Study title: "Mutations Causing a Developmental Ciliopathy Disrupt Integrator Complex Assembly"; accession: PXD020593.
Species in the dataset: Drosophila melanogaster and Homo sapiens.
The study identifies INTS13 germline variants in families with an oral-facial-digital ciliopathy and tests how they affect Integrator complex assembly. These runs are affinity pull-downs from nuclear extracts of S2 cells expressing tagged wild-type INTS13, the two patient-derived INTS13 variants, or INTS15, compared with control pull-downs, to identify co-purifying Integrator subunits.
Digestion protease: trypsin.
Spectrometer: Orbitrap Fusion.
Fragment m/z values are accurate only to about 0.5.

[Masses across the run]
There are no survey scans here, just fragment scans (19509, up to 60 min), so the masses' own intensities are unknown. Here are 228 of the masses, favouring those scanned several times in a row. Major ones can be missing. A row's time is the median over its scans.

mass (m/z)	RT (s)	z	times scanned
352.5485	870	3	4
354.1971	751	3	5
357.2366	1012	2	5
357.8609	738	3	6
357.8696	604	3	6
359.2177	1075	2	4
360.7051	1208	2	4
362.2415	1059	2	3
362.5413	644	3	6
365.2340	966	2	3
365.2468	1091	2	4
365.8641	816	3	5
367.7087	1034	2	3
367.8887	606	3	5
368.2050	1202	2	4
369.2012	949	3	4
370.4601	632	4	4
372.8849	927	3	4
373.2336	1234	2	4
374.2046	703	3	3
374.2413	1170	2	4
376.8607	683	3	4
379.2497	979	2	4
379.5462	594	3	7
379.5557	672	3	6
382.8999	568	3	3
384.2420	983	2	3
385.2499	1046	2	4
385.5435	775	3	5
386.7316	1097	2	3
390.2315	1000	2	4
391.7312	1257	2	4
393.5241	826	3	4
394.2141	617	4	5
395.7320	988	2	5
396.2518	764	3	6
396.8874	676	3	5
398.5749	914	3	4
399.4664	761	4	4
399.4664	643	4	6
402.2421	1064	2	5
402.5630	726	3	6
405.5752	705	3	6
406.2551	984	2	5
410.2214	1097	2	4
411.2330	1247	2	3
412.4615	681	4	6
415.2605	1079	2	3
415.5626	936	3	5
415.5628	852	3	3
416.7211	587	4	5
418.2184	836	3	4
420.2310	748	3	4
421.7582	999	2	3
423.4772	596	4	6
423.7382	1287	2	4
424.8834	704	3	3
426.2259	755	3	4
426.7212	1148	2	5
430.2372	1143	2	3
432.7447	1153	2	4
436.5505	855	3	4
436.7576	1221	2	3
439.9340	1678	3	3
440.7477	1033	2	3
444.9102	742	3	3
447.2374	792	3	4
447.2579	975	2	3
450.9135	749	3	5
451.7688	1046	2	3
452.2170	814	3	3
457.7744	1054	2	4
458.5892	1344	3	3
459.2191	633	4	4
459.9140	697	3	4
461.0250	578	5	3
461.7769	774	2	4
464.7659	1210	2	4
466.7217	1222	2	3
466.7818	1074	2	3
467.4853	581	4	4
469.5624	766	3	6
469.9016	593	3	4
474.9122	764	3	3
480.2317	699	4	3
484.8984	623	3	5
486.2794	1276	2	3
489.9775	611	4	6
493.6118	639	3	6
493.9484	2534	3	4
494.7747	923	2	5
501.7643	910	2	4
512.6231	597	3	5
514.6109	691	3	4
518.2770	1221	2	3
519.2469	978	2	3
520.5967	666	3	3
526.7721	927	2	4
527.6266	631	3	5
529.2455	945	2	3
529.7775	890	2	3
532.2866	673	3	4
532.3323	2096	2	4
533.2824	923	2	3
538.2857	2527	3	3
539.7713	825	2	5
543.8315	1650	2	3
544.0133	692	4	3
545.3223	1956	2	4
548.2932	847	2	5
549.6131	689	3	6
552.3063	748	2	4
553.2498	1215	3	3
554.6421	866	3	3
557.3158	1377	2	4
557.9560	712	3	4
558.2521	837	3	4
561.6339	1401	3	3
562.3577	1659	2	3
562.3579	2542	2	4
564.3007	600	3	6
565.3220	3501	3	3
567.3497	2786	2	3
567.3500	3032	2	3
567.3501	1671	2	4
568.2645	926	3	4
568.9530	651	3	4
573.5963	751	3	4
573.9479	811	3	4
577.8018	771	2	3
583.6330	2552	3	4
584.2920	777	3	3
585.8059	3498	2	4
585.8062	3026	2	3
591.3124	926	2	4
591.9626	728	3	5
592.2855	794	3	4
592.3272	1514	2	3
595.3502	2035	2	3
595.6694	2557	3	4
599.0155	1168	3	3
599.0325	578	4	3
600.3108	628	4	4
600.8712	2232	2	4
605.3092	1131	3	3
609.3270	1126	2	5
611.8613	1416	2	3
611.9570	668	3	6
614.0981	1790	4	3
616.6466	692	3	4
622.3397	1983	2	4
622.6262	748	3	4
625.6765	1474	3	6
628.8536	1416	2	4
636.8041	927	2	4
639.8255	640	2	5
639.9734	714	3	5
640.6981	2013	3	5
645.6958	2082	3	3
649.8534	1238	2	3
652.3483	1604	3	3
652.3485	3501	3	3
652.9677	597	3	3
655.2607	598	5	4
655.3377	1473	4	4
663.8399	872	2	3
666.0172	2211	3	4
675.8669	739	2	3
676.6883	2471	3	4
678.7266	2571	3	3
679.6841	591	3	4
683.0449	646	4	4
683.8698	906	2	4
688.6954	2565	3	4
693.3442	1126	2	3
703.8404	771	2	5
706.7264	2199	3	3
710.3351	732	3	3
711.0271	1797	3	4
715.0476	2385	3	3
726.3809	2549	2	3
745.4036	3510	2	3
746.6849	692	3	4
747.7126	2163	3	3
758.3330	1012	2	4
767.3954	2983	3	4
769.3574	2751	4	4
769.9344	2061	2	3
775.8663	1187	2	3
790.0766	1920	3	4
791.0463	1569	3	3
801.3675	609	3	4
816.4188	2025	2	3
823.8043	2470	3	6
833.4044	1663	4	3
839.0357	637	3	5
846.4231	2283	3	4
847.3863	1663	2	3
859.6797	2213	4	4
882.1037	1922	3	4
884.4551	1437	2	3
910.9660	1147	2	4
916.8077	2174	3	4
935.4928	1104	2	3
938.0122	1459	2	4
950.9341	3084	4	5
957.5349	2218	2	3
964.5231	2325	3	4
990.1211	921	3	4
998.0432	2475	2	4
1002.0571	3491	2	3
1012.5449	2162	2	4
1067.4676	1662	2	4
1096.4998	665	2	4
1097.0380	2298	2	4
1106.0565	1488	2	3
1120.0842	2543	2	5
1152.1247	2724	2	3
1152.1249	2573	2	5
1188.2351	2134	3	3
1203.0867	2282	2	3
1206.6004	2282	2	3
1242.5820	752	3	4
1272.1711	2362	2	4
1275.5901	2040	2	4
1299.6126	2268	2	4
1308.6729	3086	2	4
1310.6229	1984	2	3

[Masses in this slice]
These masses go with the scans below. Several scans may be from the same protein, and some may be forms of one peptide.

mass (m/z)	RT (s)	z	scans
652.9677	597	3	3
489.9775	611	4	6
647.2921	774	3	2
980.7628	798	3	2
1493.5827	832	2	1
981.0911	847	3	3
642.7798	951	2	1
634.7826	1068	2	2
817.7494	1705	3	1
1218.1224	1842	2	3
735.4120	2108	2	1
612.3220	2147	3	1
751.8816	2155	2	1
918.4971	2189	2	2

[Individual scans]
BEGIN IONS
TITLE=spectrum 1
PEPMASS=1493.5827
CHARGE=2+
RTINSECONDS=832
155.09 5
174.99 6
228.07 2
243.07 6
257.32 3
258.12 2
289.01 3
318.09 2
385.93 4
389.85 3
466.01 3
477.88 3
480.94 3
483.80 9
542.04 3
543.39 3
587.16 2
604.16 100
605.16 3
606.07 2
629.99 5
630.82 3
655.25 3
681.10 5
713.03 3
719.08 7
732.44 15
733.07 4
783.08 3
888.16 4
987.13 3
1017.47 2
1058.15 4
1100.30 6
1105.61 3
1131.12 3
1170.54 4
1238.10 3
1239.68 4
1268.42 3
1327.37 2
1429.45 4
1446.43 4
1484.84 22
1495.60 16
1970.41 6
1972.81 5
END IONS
Peak assignments: {"y(1) +R": 174.99, "y(6)": 604.16, "y(7) +K": 732.44, "y(24)++": 1429.45, "b(8)": 888.16, "y(6)-NH3": 587.16, "y(6) 13C": 605.16}
Candidates:
#1 EEAADDQEQNWQC[Carbamidomethyl]DTC[Carbamidomethyl]C[Carbamidomethyl]NKPTSSGR (probable)

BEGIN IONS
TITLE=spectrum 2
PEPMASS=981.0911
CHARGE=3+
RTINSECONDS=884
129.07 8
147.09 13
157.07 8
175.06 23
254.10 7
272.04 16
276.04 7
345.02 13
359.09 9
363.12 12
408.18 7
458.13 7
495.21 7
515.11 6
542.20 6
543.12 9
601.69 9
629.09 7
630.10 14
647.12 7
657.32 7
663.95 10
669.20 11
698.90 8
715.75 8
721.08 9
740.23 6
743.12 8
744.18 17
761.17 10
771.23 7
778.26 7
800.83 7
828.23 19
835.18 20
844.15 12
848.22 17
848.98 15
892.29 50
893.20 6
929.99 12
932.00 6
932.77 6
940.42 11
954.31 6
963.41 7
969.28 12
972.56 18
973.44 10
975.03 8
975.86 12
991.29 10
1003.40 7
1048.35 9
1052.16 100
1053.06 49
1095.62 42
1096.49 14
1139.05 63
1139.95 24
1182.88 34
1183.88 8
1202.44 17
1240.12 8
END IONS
Peak assignments: {"y(1) +K": 147.09, "y(4) +SSS": 408.18, "y(5) +S": 495.21, "y(7) +SS": 669.20, "y(8) +A": 740.23, "y(14)++": 657.32, "y(17)++ +RPE": 848.22, "y(18)++ +Y": 929.99, "y(19)++ +F": 1003.40, "y(20)++ +P": 1052.16, "y(21)++ +S": 1095.62, "y(22)++ +S": 1139.05, "y(23)++ +S": 1182.88, "b(2) +SS": 175.06, "y(1)-H2O": 129.07, "b(2)-H2O": 157.07, "b(3)-H2O": 272.04, "b(4)-H2O": 359.09, "b(7)-H2O": 647.12}
Candidates:
#1 SSN[Deamidated]SSNSSSPFYRPEPSSSTNASSSSSSK (likely)
#2 SSNSSN[Deamidated]SSSPFYRPEPSSSTNASSSSSSK (unlikely)
Too few site-determining ions to place the modification firmly.

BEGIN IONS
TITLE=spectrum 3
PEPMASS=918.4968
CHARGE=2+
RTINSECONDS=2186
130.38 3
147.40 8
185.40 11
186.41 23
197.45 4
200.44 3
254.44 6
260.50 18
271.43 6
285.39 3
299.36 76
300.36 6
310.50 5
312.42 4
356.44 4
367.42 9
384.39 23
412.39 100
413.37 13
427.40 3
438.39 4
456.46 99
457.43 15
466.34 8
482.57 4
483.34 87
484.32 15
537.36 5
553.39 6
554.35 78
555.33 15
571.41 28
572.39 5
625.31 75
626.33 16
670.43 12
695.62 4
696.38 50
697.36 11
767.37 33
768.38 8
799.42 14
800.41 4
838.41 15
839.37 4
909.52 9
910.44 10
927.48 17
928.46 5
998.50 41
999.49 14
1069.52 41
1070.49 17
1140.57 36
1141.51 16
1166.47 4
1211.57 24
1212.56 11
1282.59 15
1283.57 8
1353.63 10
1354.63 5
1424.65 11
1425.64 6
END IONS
Peak assignments: {"y(4)": 456.46, "y(5) +D": 571.41, "y(6) +V": 670.43, "y(7) +E": 799.42, "y(8) +Q": 927.48, "y(9) +A": 998.50, "y(10) +A": 1069.52, "y(11) +A": 1140.57, "y(12) +A": 1211.57, "y(13) +A": 1282.59, "y(14) +A": 1353.63, "y(15) +A": 1424.65, "b(3) +[Acetyl]-AAN": 299.36, "b(4) +I": 412.39, "b(5) +A": 483.34, "b(6) +A": 554.35, "b(7) +A": 625.31, "b(8) +A": 696.38, "b(9) +A": 767.37, "b(10) +A": 838.41, "b(13) +AQE": 1166.47, "y(4)-H2O": 438.39, "y(5)-H2O": 553.39, "b(5)-NH3": 466.34, "b(6)-NH3": 537.36, "b(4) 13C": 413.37, "y(4) 13C": 457.43, "b(5) 13C": 484.32, "b(6) 13C": 555.33, "y(5) 13C": 572.39, "b(7) 13C": 626.33, "b(8) 13C": 697.36, "b(9) 13C": 768.38, "y(7) 13C": 800.41, "b(10) 13C": 839.37, "y(8) 13C": 928.46, "y(9) 13C": 999.49, "y(10) 13C": 1070.49, "y(11) 13C": 1141.51, "y(12) 13C": 1212.56, "y(13) 13C": 1283.57, "y(14) 13C": 1354.63, "y(15) 13C": 1425.64}
Candidates:
#1 [Acetyl]-AANIAAAAAAAQEVDPVLK (confident)

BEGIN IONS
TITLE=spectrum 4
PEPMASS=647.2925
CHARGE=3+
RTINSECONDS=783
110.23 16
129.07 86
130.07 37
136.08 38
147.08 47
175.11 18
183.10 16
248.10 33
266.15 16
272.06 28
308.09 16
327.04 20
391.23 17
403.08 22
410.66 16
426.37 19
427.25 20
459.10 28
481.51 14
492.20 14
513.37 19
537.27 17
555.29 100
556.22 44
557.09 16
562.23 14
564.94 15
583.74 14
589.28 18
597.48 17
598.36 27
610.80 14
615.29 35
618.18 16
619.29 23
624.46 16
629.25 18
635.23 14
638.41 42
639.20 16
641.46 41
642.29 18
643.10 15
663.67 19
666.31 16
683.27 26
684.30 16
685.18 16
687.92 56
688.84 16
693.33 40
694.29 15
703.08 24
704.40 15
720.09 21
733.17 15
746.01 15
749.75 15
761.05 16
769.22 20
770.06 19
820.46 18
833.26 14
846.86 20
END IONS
Peak assignments: {"y(1) +K": 147.08, "y(2) +T": 248.10, "y(5) +PPI": 555.29, "y(6) +K": 683.27, "y(7) +H": 820.46, "y(10)++ +QEC[Carbamidomethyl]": 619.29, "y(11)++ +H": 687.92, "b(3) +C[Pyro-carbamidomethyl]GA": 272.06, "b(4) +M": 403.08, "b(10)++": 629.25, "b(11)++ +K": 693.33, "b(14)++ +PPI": 846.86, "y(1)-H2O": 129.07, "y(5)-H2O": 537.27, "b(6)-H2O": 685.18, "precursor-H2O+++": 641.46, "imm. Y": 136.08, "y(5) 13C": 556.22}
Candidates:
#1 C[Pyro-carbamidomethyl]GAMYHQEC[Carbamidomethyl]HKPPITK (likely)

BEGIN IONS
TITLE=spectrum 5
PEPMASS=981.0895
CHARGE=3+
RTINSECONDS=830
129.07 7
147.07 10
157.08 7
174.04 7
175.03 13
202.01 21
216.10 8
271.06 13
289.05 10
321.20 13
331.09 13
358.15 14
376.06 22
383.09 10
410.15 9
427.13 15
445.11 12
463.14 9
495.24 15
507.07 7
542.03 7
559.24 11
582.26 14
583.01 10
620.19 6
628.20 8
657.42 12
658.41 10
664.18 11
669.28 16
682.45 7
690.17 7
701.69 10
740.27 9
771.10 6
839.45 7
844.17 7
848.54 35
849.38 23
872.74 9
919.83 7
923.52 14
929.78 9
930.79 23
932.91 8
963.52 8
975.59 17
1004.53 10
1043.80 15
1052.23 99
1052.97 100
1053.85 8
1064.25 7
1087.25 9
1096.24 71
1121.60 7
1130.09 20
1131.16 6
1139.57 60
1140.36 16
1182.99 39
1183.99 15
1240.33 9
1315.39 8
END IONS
Peak assignments: {"y(1) +K": 147.07, "y(3) +SS": 321.20, "y(5) +SS": 495.24, "y(6) +S": 582.26, "y(7) +S": 669.28, "y(8) +A": 740.27, "y(16)++": 771.10, "y(17)++ +R": 848.54, "y(18)++ +Y": 930.79, "y(20)++ +PF": 1052.97, "y(21)++ +S": 1096.24, "y(22)++ +S": 1139.57, "y(23)++ +S": 1182.99, "y(24)++ +N": 1240.33, "b(2) +SS": 175.03, "b(3) +N": 289.05, "b(4) +S": 376.06, "b(5) +S": 463.14, "b(7) +NS": 664.18, "y(1)-H2O": 129.07, "y(2)-H2O": 216.10, "b(2)-H2O": 157.08, "b(3)-H2O": 271.06, "b(4)-H2O": 358.15, "b(5)-H2O": 445.11, "b(6)-H2O": 559.24}
Candidates:
#1 SSNSSNSSSPFYRPEPSSSTN[Deamidated]ASSSSSSK (probable)

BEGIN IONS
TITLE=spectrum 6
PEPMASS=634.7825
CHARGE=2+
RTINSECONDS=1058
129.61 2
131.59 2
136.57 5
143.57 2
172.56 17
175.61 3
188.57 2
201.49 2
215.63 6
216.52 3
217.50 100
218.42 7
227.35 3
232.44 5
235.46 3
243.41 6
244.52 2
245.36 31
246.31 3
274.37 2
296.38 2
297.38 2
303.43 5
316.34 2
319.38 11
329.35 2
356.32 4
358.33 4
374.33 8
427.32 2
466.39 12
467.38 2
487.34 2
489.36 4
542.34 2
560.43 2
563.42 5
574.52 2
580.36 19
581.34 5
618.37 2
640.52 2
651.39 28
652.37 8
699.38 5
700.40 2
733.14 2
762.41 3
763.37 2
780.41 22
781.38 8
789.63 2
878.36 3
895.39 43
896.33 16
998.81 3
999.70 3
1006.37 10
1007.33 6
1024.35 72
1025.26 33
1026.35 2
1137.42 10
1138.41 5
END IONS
Peak assignments: {"y(2) +GR": 232.44, "y(3) +S": 319.38, "y(4) +F": 466.39, "y(5) +N": 580.36, "y(6) +A": 651.39, "y(7) +E": 780.41, "y(8) +D": 895.39, "y(9) +E": 1024.35, "y(10) +L": 1137.42, "b(2) +ML": 245.36, "b(3) +E": 374.33, "b(4) +D": 489.36, "b(5) +E": 618.37, "y(5)-NH3": 563.42, "y(7)-H2O": 762.41, "y(8)-NH3": 878.36, "y(9)-H2O": 1006.37, "b(2)-H2O": 227.35, "b(3)-H2O": 356.32, "a(2)": 217.50, "y(4) 13C": 467.38, "y(5) 13C": 581.34, "y(6) 13C": 652.37, "y(7) 13C": 781.38, "y(8) 13C": 896.33, "y(9)-H2O 13C": 1007.33, "y(9) 13C": 1025.26, "y(10) 13C": 1138.41}
Candidates:
#1 MLEDEANFSGR (confident)

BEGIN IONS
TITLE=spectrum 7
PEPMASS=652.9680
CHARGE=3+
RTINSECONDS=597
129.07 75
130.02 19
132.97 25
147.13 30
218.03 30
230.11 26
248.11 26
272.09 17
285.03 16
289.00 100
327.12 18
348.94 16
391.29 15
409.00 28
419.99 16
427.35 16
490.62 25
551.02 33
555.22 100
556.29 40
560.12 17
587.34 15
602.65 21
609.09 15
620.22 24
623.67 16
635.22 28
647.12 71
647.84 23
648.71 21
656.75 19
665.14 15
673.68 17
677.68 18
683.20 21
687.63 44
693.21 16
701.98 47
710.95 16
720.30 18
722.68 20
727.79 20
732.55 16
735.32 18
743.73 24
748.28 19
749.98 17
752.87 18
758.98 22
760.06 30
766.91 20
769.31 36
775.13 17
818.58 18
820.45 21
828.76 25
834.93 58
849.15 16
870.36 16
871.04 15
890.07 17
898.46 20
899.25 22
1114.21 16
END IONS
Peak assignments: {"y(1) +K": 147.13, "y(2) +T": 248.11, "y(7)": 820.45, "y(8)++ +C[Carbamidomethyl]": 490.62, "y(11)++ +HQE": 687.63, "y(12)++ +Y": 769.31, "y(13)++ +M": 834.93, "y(14)++ +A": 870.36, "y(15)++ +G": 899.25, "b(2) +C[Carbamidomethyl]G": 218.03, "b(3) +A": 289.00, "b(4) +M": 419.99, "b(6) +YH": 720.30, "b(11)++": 701.98, "y(1)-H2O": 129.07, "a(1)": 132.97, "y(2)-H2O or y(4)++": 230.11, "y(5) or y(9)++": 555.22, "precursor-H2O+++": 647.12}
Candidates:
#1 C[Carbamidomethyl]GAMYHQEC[Carbamidomethyl]HKPPITK (confident)

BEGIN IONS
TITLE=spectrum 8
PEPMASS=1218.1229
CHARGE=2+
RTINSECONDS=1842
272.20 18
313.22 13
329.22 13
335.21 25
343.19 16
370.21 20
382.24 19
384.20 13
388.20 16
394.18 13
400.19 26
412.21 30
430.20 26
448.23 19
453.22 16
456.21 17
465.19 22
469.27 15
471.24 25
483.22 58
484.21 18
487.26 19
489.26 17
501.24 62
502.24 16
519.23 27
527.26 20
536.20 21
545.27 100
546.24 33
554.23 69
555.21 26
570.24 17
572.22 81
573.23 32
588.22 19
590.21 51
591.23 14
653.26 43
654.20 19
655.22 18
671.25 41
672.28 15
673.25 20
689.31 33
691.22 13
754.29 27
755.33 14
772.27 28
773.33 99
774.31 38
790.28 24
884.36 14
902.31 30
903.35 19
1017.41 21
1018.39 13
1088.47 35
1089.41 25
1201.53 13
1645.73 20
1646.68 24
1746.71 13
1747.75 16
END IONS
Peak assignments: {"y(3) +TSK": 335.21, "y(5) +PL": 545.27, "y(7) +PM": 773.33, "y(8) +E": 902.31, "y(9) +D": 1017.41, "y(10) +A": 1088.47, "y(11) +I": 1201.53, "y(15)": 1645.73, "y(16) +T": 1746.71, "b(6)": 519.23, "b(7) +A": 590.21, "b(8) +V": 689.31, "b(9) +T": 790.28, "y(5)-H2O": 527.26, "y(8)-H2O": 884.36, "b(3)-H2O": 272.20, "b(6)-H2O": 501.24, "b(7)-H2O": 572.22, "b(8)-H2O": 671.25, "b(9)-H2O": 772.27, "y(4)-H2O or b(5)-H2O": 430.20, "y(4) or b(5)": 448.23, "b(6)-H2O 13C": 502.24, "y(5) 13C": 546.24, "b(7)-H2O 13C": 573.23, "b(7) 13C": 591.23, "b(8)-H2O 13C": 672.28, "y(7) 13C": 774.31, "y(8) 13C": 903.35, "y(9) 13C": 1018.39, "y(10) 13C": 1089.41, "y(15) 13C": 1646.68, "y(16) 13C": 1747.75}
Candidates:
#1 TTSSAAAVTPTVFIADEPMPLTSK (confident)

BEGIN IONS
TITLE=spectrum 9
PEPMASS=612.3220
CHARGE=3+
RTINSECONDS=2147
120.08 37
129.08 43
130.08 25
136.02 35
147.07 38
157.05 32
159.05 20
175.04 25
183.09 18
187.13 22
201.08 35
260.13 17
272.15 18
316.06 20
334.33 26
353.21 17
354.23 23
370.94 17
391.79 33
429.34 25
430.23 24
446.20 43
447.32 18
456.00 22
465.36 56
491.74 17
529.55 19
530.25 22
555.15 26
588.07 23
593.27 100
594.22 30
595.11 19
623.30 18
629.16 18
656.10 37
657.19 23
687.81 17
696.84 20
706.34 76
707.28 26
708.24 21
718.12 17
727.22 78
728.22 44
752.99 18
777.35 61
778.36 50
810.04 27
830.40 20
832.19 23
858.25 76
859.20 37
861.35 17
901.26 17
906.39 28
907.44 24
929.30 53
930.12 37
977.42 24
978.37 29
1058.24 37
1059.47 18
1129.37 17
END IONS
Peak assignments: {"y(1) +K": 147.07, "y(2) +L": 260.13, "y(4) +SV": 446.20, "y(5) +F": 593.27, "y(6) +I": 706.34, "y(7) +A": 777.35, "y(8) +E": 906.39, "y(9) +A": 977.42, "y(10)++ +M": 555.15, "b(5)": 656.10, "b(6) +A": 727.22, "b(7) +M": 858.25, "b(8) +A": 929.30, "b(8)++": 465.36, "b(9) +E": 1058.24, "b(9)++": 529.55, "b(10) +A": 1129.37, "imm. F": 120.08, "imm. W": 159.05, "y(4) 13C": 447.32, "y(5) 13C": 594.22, "y(6) 13C": 707.28, "b(6) 13C": 728.22, "b(7) 13C": 859.20, "b(8) 13C": 930.12}
Candidates:
#1 SWRPEAMAEAIFSVLK (confident)

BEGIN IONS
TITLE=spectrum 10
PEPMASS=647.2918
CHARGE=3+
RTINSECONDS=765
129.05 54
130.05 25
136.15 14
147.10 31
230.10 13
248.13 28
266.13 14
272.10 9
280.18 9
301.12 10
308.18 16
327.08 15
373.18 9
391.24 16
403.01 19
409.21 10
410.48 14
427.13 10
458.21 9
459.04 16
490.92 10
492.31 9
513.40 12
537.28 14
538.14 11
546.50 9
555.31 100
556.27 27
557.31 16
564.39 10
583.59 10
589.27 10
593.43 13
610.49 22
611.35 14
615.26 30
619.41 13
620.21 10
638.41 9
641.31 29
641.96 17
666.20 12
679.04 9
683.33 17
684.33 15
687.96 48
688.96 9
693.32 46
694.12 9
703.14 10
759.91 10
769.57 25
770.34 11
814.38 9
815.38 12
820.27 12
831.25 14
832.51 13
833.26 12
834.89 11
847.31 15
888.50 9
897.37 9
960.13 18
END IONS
Relative to scan 7, this peptide measures about 17.03 Da lighter. Shared peaks include that scan's y(1), y(2), y(8)++, y(11)++, y(12)++ and y(13)++. Shifted by that mass, divided by the ion's charge: that scan's b(3) to 272.10, b(4) to 403.01, b(6) to 703.14, b(11)++ to 693.32.
Peak assignments: {"y(1) +K": 147.10, "y(2) +T": 248.13, "y(4) +PI": 458.21, "y(5) +P": 555.31, "y(6) +K": 683.33, "y(8)++ +C[Carbamidomethyl]H": 490.92, "y(10)++ +QE": 619.41, "y(11)++ +H": 687.96, "y(12)++ +Y": 769.57, "y(13)++ +M": 834.89, "b(3) +C[Pyro-carbamidomethyl]GA": 272.10, "b(4) +M": 403.01, "b(6) +YH": 703.14, "b(7) +Q": 831.25, "b(11)++": 693.32, "b(14)++ +PPI": 847.31, "b(15)++ +T": 897.37, "y(1)-H2O": 129.05, "y(5)-H2O": 537.28, "b(15)-H2O++": 888.50, "y(2)-H2O or y(4)++": 230.10, "precursor-H2O+++": 641.31, "imm. Y": 136.15, "y(5) 13C": 556.27}
Candidates:
#1 C[Pyro-carbamidomethyl]GAMYHQEC[Carbamidomethyl]HKPPITK (likely)

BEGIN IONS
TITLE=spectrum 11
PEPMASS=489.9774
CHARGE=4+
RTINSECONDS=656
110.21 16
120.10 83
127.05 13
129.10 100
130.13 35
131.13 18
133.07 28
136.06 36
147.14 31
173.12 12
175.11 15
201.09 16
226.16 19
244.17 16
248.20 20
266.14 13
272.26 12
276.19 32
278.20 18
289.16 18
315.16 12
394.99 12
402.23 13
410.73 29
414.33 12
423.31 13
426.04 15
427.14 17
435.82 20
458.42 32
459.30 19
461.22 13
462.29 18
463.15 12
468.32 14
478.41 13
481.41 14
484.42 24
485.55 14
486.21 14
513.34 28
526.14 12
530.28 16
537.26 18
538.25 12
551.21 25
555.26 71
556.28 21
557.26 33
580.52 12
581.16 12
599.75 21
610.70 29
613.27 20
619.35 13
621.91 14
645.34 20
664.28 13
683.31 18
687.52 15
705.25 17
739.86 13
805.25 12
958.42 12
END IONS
Same neutral mass as scan 7, at another charge. The peaks in common include scan 7's b(3), y(1) and y(2).
Peak assignments: {"y(1) +K": 147.14, "y(2) +T": 248.20, "y(4) +PI": 458.42, "y(6) +KP": 683.31, "y(10)++": 619.35, "y(13)+++ +MYH": 557.26, "b(3) +C[Carbamidomethyl]GA": 289.16, "y(1)-H2O": 129.10, "a(1)": 133.07, "y(5) or y(9)++": 555.26, "imm. H": 110.21, "imm. Y": 136.06}
Candidates:
#1 C[Carbamidomethyl]GAMYHQEC[Carbamidomethyl]HKPPITK (confident)

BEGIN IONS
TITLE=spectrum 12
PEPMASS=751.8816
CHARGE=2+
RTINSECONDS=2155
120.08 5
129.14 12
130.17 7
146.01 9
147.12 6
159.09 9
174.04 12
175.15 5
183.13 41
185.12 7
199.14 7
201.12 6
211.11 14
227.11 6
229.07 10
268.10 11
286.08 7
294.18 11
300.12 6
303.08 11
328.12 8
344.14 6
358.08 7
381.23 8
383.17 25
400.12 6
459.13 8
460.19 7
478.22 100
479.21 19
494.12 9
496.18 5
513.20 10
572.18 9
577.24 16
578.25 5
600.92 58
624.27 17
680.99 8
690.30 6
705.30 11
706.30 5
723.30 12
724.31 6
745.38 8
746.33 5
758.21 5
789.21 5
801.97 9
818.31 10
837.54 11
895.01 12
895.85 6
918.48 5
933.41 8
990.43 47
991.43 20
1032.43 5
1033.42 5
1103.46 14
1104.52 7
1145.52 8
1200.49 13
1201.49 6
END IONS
Peak assignments: {"y(2) +FK": 294.18, "y(3) +S": 381.23, "y(4) +P": 478.22, "y(5) +V": 577.24, "y(6) +Q": 705.30, "y(7) +L": 818.31, "y(8) +D": 933.41, "y(9) +G": 990.43, "y(10) +I": 1103.46, "y(11) +P": 1200.49, "y(11)++": 600.92, "b(1) +[Acetyl]-M": 174.04, "b(2) +E": 303.08, "b(3) +P": 400.12, "b(4) +I": 513.20, "y(1)-H2O": 129.14, "a(1)": 146.01, "imm. F": 120.08, "y(4) 13C": 479.21, "y(5) 13C": 578.25, "y(6) 13C": 706.30, "y(9) 13C": 991.43, "y(11) 13C": 1201.49}
Candidates:
#1 [Acetyl]-MEPIGDLQVPSFK (confident)

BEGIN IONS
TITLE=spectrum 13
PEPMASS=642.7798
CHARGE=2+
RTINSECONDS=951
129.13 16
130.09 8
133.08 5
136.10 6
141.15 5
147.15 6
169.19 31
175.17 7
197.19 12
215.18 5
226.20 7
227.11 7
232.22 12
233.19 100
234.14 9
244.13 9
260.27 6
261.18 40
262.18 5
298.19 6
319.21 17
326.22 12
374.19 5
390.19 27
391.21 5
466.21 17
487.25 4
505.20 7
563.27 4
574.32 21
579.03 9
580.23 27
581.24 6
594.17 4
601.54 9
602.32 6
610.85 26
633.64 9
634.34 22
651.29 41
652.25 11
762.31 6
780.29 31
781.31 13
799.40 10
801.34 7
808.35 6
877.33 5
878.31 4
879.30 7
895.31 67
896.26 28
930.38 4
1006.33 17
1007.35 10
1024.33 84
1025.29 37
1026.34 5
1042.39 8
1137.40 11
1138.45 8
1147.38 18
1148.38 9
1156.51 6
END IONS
Against scan 6, this peptide measures about 15.99 Da heavier. The peaks in common include that scan's y(3), y(4), y(5), y(6), y(7), y(8), y(9) and y(10). Moved by the same mass: scan 6's b(2) to 261.18, b(3) to 390.19, b(4) to 505.20.
Peak assignments: {"y(1) +R": 175.17, "y(2) +G": 232.22, "y(3) +S": 319.21, "y(4) +F": 466.21, "y(5) +N": 580.23, "y(6) +A": 651.29, "y(6)++": 326.22, "y(7) +E": 780.29, "y(8) +D": 895.31, "y(9) +E": 1024.33, "y(10) +L": 1137.40, "b(2) +M[Oxidation]L": 261.18, "b(3) +E": 390.19, "b(4) +D": 505.20, "y(2)-NH3": 215.18, "y(5)-NH3": 563.27, "y(7)-H2O": 762.31, "y(8)-H2O": 877.33, "y(9)-H2O": 1006.33, "b(4)-H2O": 487.25, "b(7)-H2O": 801.34, "a(2)": 233.19, "precursor-H2O++": 633.64, "b(3) 13C": 391.21, "y(5) 13C": 581.24, "y(6) 13C": 652.25, "y(7) 13C": 781.31, "y(8) 13C": 896.26, "y(9)-H2O 13C": 1007.35, "y(9) 13C": 1025.29, "y(10) 13C": 1138.45}
Candidates:
#1 M[Oxidation]LEDEANFSGR (confident)

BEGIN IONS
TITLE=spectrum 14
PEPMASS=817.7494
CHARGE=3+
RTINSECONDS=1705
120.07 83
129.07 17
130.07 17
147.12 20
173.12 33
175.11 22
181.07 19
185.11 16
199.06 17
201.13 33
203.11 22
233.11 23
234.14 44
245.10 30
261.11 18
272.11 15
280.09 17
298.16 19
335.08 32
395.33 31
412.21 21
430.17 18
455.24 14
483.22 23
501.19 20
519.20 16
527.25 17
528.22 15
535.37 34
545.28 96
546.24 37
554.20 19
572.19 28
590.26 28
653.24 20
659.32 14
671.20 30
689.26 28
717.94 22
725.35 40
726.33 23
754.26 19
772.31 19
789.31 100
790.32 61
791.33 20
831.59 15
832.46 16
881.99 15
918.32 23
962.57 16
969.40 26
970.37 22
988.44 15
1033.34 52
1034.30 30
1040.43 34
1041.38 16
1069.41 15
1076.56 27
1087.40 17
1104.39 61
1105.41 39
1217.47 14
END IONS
Against scan 8, the neutral mass is about 16.00 Da heavier. Shared peaks include that scan's b(6), b(7), b(8), y(3) and y(5). Shifted by that mass: that scan's y(7) to 789.31, y(8) to 918.32, y(9) to 1033.34, y(10) to 1104.39, y(11) to 1217.47.
Peak assignments: {"y(1) +K": 147.12, "y(2) +S": 234.14, "y(3) +T": 335.08, "y(5) +PL": 545.28, "y(7) +PM[Oxidation]": 789.31, "y(7)++": 395.33, "y(8) +E": 918.32, "y(9) +D": 1033.34, "y(10) +A": 1104.39, "y(11) +I": 1217.47, "y(15)++": 831.59, "y(16)++ +T": 881.99, "b(2) +TT": 203.11, "b(6)": 519.20, "b(7) +A": 590.26, "b(8) +V": 689.26, "b(11) +TPT": 988.44, "y(1)-H2O": 129.07, "y(5)-H2O": 527.25, "b(3)-H2O": 272.11, "b(6)-H2O": 501.19, "b(7)-H2O": 572.19, "b(8)-H2O": 671.20, "b(12)-H2O++": 535.37, "a(2)": 175.11, "y(4)-H2O or b(5)-H2O": 430.17, "b(9)-H2O or y(7)-NH3": 772.31, "b(12) or y(10)-NH3": 1087.40, "imm. F": 120.07, "y(5) 13C": 546.24, "y(9) 13C": 1034.30, "y(10) 13C": 1105.41}
Candidates:
#1 TTSSAAAVTPTVFIADEPM[Oxidation]PLTSK (confident)

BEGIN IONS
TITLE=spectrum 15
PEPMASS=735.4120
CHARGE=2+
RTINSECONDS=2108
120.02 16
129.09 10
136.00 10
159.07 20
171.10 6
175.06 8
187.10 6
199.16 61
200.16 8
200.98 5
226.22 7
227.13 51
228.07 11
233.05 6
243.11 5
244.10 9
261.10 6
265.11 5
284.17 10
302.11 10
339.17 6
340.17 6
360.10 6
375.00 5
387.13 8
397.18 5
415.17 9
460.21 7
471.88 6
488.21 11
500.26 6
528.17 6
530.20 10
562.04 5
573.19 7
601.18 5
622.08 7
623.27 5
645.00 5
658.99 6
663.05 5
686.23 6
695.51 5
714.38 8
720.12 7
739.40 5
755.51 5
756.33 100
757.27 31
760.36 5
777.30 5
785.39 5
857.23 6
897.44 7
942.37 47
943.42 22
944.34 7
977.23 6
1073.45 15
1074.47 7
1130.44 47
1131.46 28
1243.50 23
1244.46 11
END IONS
Peak assignments: {"y(1) +R": 175.06, "y(4) +ELI": 530.20, "y(6) +PE": 756.33, "y(7) +W": 942.37, "y(8) +M": 1073.45, "y(9) +G": 1130.44, "y(10) +L": 1243.50, "b(2) +IL": 227.13, "b(3) +L": 340.17, "b(4) +G": 397.18, "b(6) +MW": 714.38, "a(2)": 199.16, "a(5)": 500.26, "imm. W": 159.07, "y(6) 13C": 757.27, "y(7) 13C": 943.42, "y(8) 13C": 1074.47, "y(9) 13C": 1131.46, "y(10) 13C": 1244.46}
Candidates:
#1 ILLGMWPEELIR (confident)

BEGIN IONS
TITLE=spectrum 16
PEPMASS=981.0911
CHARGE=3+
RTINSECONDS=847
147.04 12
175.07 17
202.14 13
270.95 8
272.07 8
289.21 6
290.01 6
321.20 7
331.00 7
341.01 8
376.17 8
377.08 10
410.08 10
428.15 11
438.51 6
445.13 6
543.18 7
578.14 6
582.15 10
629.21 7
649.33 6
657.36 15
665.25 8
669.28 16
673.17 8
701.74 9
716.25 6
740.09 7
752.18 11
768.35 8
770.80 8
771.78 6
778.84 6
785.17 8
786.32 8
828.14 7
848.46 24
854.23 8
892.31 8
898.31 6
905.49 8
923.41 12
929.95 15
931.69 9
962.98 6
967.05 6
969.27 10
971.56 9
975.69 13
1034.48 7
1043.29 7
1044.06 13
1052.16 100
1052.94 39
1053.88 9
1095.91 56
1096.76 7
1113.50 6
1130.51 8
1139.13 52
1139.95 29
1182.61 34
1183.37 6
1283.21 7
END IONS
Same precursor as scan 5 and at about the same time. A modification may sit on another residue here, which would move the fragments between the two sites. Recurring here: scan 5's y(3), y(6), y(7), y(16)++, y(17)++, y(21)++, y(22)++ and y(23)++.
Peak assignments: {"y(1) +K": 147.04, "y(3) +SS": 321.20, "y(6) +SSS": 582.15, "y(7) +S": 669.28, "y(9)++ +NA": 428.15, "y(14)++": 657.36, "y(16)++ +PE": 770.80, "y(17)++ +R": 848.46, "y(18)++ +Y": 929.95, "y(20)++ +PF": 1052.16, "y(21)++ +S": 1095.91, "y(22)++ +S": 1139.13, "y(23)++ +S": 1182.61, "b(2) +SS": 175.07, "b(4) +NS": 376.17, "b(6) +SN[Deamidated]": 578.14, "b(7) +S": 665.25, "b(8) +S": 752.18, "b(3)-H2O": 270.95, "b(3)-NH3": 272.07, "b(5)-H2O": 445.13, "b(13)++ or y(20)+++": 701.74}
Candidates:
#1 SSNSSN[Deamidated]SSSPFYRPEPSSSTNASSSSSSK (likely)
#2 SSN[Deamidated]SSNSSSPFYRPEPSSSTNASSSSSSK (unlikely)
Too few site-determining ions to place the modification firmly.

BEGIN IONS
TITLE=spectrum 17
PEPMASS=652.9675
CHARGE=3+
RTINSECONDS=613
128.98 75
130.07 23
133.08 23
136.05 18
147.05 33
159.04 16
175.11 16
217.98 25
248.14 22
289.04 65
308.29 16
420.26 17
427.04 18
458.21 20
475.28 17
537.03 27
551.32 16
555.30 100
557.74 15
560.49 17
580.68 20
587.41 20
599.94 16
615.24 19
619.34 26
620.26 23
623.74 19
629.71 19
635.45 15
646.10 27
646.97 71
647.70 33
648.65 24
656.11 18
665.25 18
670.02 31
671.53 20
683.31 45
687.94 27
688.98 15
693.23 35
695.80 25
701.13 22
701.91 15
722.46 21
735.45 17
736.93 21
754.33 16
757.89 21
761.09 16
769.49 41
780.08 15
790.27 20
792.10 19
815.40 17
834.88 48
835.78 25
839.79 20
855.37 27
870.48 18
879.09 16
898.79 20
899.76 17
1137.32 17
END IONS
Same neutral mass as scan 11, in a different charge state. The peaks in common include scan 11's b(3), y(1), y(2), y(4), y(6) and y(10)++.
Peak assignments: {"y(1) +K": 147.05, "y(2) +T": 248.14, "y(4) +PI": 458.21, "y(5) +P": 555.30, "y(6) +K": 683.31, "y(10)++": 619.34, "y(11)++ +H": 687.94, "y(12)++ +Y": 769.49, "y(13)++ +M": 834.88, "y(14)++ +A": 870.48, "y(15)++ +G": 898.79, "b(2) +C[Carbamidomethyl]G": 217.98, "b(3) +A": 289.04, "b(9)": 1137.32, "b(14)++": 855.37, "y(1)-H2O": 128.98, "a(1)": 133.08, "b(11)-H2O++ or b(11)-NH3++": 693.23, "precursor-H2O+++": 646.97, "imm. Y": 136.05}
Candidates:
#1 C[Carbamidomethyl]GAMYHQEC[Carbamidomethyl]HKPPITK (confident)

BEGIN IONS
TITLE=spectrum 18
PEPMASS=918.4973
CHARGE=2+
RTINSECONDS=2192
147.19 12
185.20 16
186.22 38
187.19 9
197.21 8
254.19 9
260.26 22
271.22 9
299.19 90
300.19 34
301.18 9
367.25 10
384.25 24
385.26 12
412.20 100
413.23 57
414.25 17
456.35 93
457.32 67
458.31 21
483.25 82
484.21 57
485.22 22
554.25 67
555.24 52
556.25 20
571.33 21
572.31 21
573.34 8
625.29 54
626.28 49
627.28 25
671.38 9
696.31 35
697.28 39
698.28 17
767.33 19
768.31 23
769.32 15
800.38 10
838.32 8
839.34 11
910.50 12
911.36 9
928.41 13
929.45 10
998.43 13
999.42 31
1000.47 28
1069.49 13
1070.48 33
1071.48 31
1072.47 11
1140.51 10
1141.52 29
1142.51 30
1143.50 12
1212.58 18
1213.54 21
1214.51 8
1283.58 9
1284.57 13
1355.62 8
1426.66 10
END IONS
Same precursor as scan 3 and at about the same time. The peaks in common include scan 3's b(8), b(9), b(10), y(4), y(5), y(9), y(10) and y(11).
Peak assignments: {"y(1) +K": 147.19, "y(2) +L": 260.26, "y(4) +PV": 456.35, "y(5) +D": 571.33, "y(9)": 998.43, "y(10) +A": 1069.49, "y(11) +A": 1140.51, "b(2) +[Acetyl]-AA": 185.20, "b(3) +N": 299.19, "b(4) +I": 412.20, "b(5) +A": 483.25, "b(6) +A": 554.25, "b(7) +A": 625.29, "b(8) +A": 696.31, "b(9) +A": 767.33, "b(10) +A": 838.32, "a(3)": 271.22, "a(4)": 384.25}
Candidates:
#1 [Acetyl]-AANIAAAAAAAQEVDPVLK (confident)

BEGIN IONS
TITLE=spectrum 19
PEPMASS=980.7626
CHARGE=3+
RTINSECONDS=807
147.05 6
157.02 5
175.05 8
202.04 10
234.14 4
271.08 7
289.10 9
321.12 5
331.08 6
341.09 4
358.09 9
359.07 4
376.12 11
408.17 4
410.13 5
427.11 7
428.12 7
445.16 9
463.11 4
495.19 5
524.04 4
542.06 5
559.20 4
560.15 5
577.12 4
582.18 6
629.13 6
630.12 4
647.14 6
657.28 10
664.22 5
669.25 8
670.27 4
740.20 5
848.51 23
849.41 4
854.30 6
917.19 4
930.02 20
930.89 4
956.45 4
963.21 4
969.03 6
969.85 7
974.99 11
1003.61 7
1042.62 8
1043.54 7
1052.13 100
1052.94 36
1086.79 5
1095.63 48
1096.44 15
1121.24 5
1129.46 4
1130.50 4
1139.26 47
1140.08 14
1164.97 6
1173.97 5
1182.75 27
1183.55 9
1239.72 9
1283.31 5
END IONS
Compared with scan 5, this peptide measures about 0.98 Da lighter. The peaks in common include that scan's b(7), y(3), y(5), y(6), y(7), y(17)++, y(22)++ and y(23)++.
Peak assignments: {"y(2) +SK": 234.14, "y(3) +S": 321.12, "y(4) +S": 408.17, "y(5) +S": 495.19, "y(6) +S": 582.18, "y(7) +S": 669.25, "y(11)": 1042.62, "y(12) +S": 1129.46, "y(14)++ +PS": 657.28, "y(17)++ +RPE": 848.51, "y(18)++ +Y": 930.02, "y(19)++ +F": 1003.61, "y(20)++ +P": 1052.13, "y(21)++ +S": 1095.63, "y(22)++ +S": 1139.26, "y(23)++ +S": 1182.75, "y(24)++ +N": 1239.72, "b(2) +SS": 175.05, "b(3) +N": 289.10, "b(4) +S": 376.12, "b(5) +S": 463.11, "b(6) +N": 577.12, "b(7) +S": 664.22, "b(2)-H2O": 157.02, "b(3)-H2O": 271.08, "b(4)-H2O": 358.09, "b(5)-H2O": 445.16, "b(6)-H2O": 559.20, "b(6)-NH3": 560.15, "precursor-H2O+++": 974.99, "y(7) 13C": 670.27}
Candidates:
#1 SSNSSNSSSPFYRPEPSSSTNASSSSSSK (confident)

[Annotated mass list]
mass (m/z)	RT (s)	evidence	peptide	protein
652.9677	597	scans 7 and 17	C[Carbamidomethyl]GAMYHQEC[Carbamidomethyl]HKPPITK	IntS12
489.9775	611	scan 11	C[Carbamidomethyl]GAMYHQEC[Carbamidomethyl]HKPPITK	IntS12
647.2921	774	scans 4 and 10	C[Pyro-carbamidomethyl]GAMYHQEC[Carbamidomethyl]HKPPITK (uncertain)	IntS12, if the peptide is right
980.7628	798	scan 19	SSNSSNSSSPFYRPEPSSSTNASSSSSSK	IntS12
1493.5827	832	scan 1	EEAADDQEQNWQC[Carbamidomethyl]DTC[Carbamidomethyl]C[Carbamidomethyl]NKPTSSGR	IntS12
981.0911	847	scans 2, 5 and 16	SSNSSNSSSPFYRPEPSSSTN[Deamidated]ASSSSSSK	IntS12
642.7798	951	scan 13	M[Oxidation]LEDEANFSGR	IntS12
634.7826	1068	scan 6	MLEDEANFSGR	IntS12
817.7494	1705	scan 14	TTSSAAAVTPTVFIADEPM[Oxidation]PLTSK	IntS12
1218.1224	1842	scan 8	TTSSAAAVTPTVFIADEPMPLTSK	IntS12
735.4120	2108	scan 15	ILLGMWPEELIR	bab2
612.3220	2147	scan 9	SWRPEAMAEAIFSVLK	bab2
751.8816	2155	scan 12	[Acetyl]-MEPIGDLQVPSFK	fs(1)Yb
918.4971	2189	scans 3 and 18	[Acetyl]-AANIAAAAAAAQEVDPVLK	IntS12

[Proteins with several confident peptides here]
- Scans 1, 2, 3, 5, 6, 7, 8, 11, 13, 14, 16, 17, 18 and 19: 6 peptides of Integrator complex subunit 12 (IntS12, Q9VBB3, Drosophila melanogaster). These scans cover residues 2-20, 63-73, 151-215 and 225-253 of its 328 residues. Scans 4 and 10 may belong here too.
- Scans 9 and 15: 2 peptides of Protein bric-a-brac 2 (bab2, Q9W0K4, Drosophila melanogaster). These scans cover residues 643-658 and 709-720 of its 1067 residues.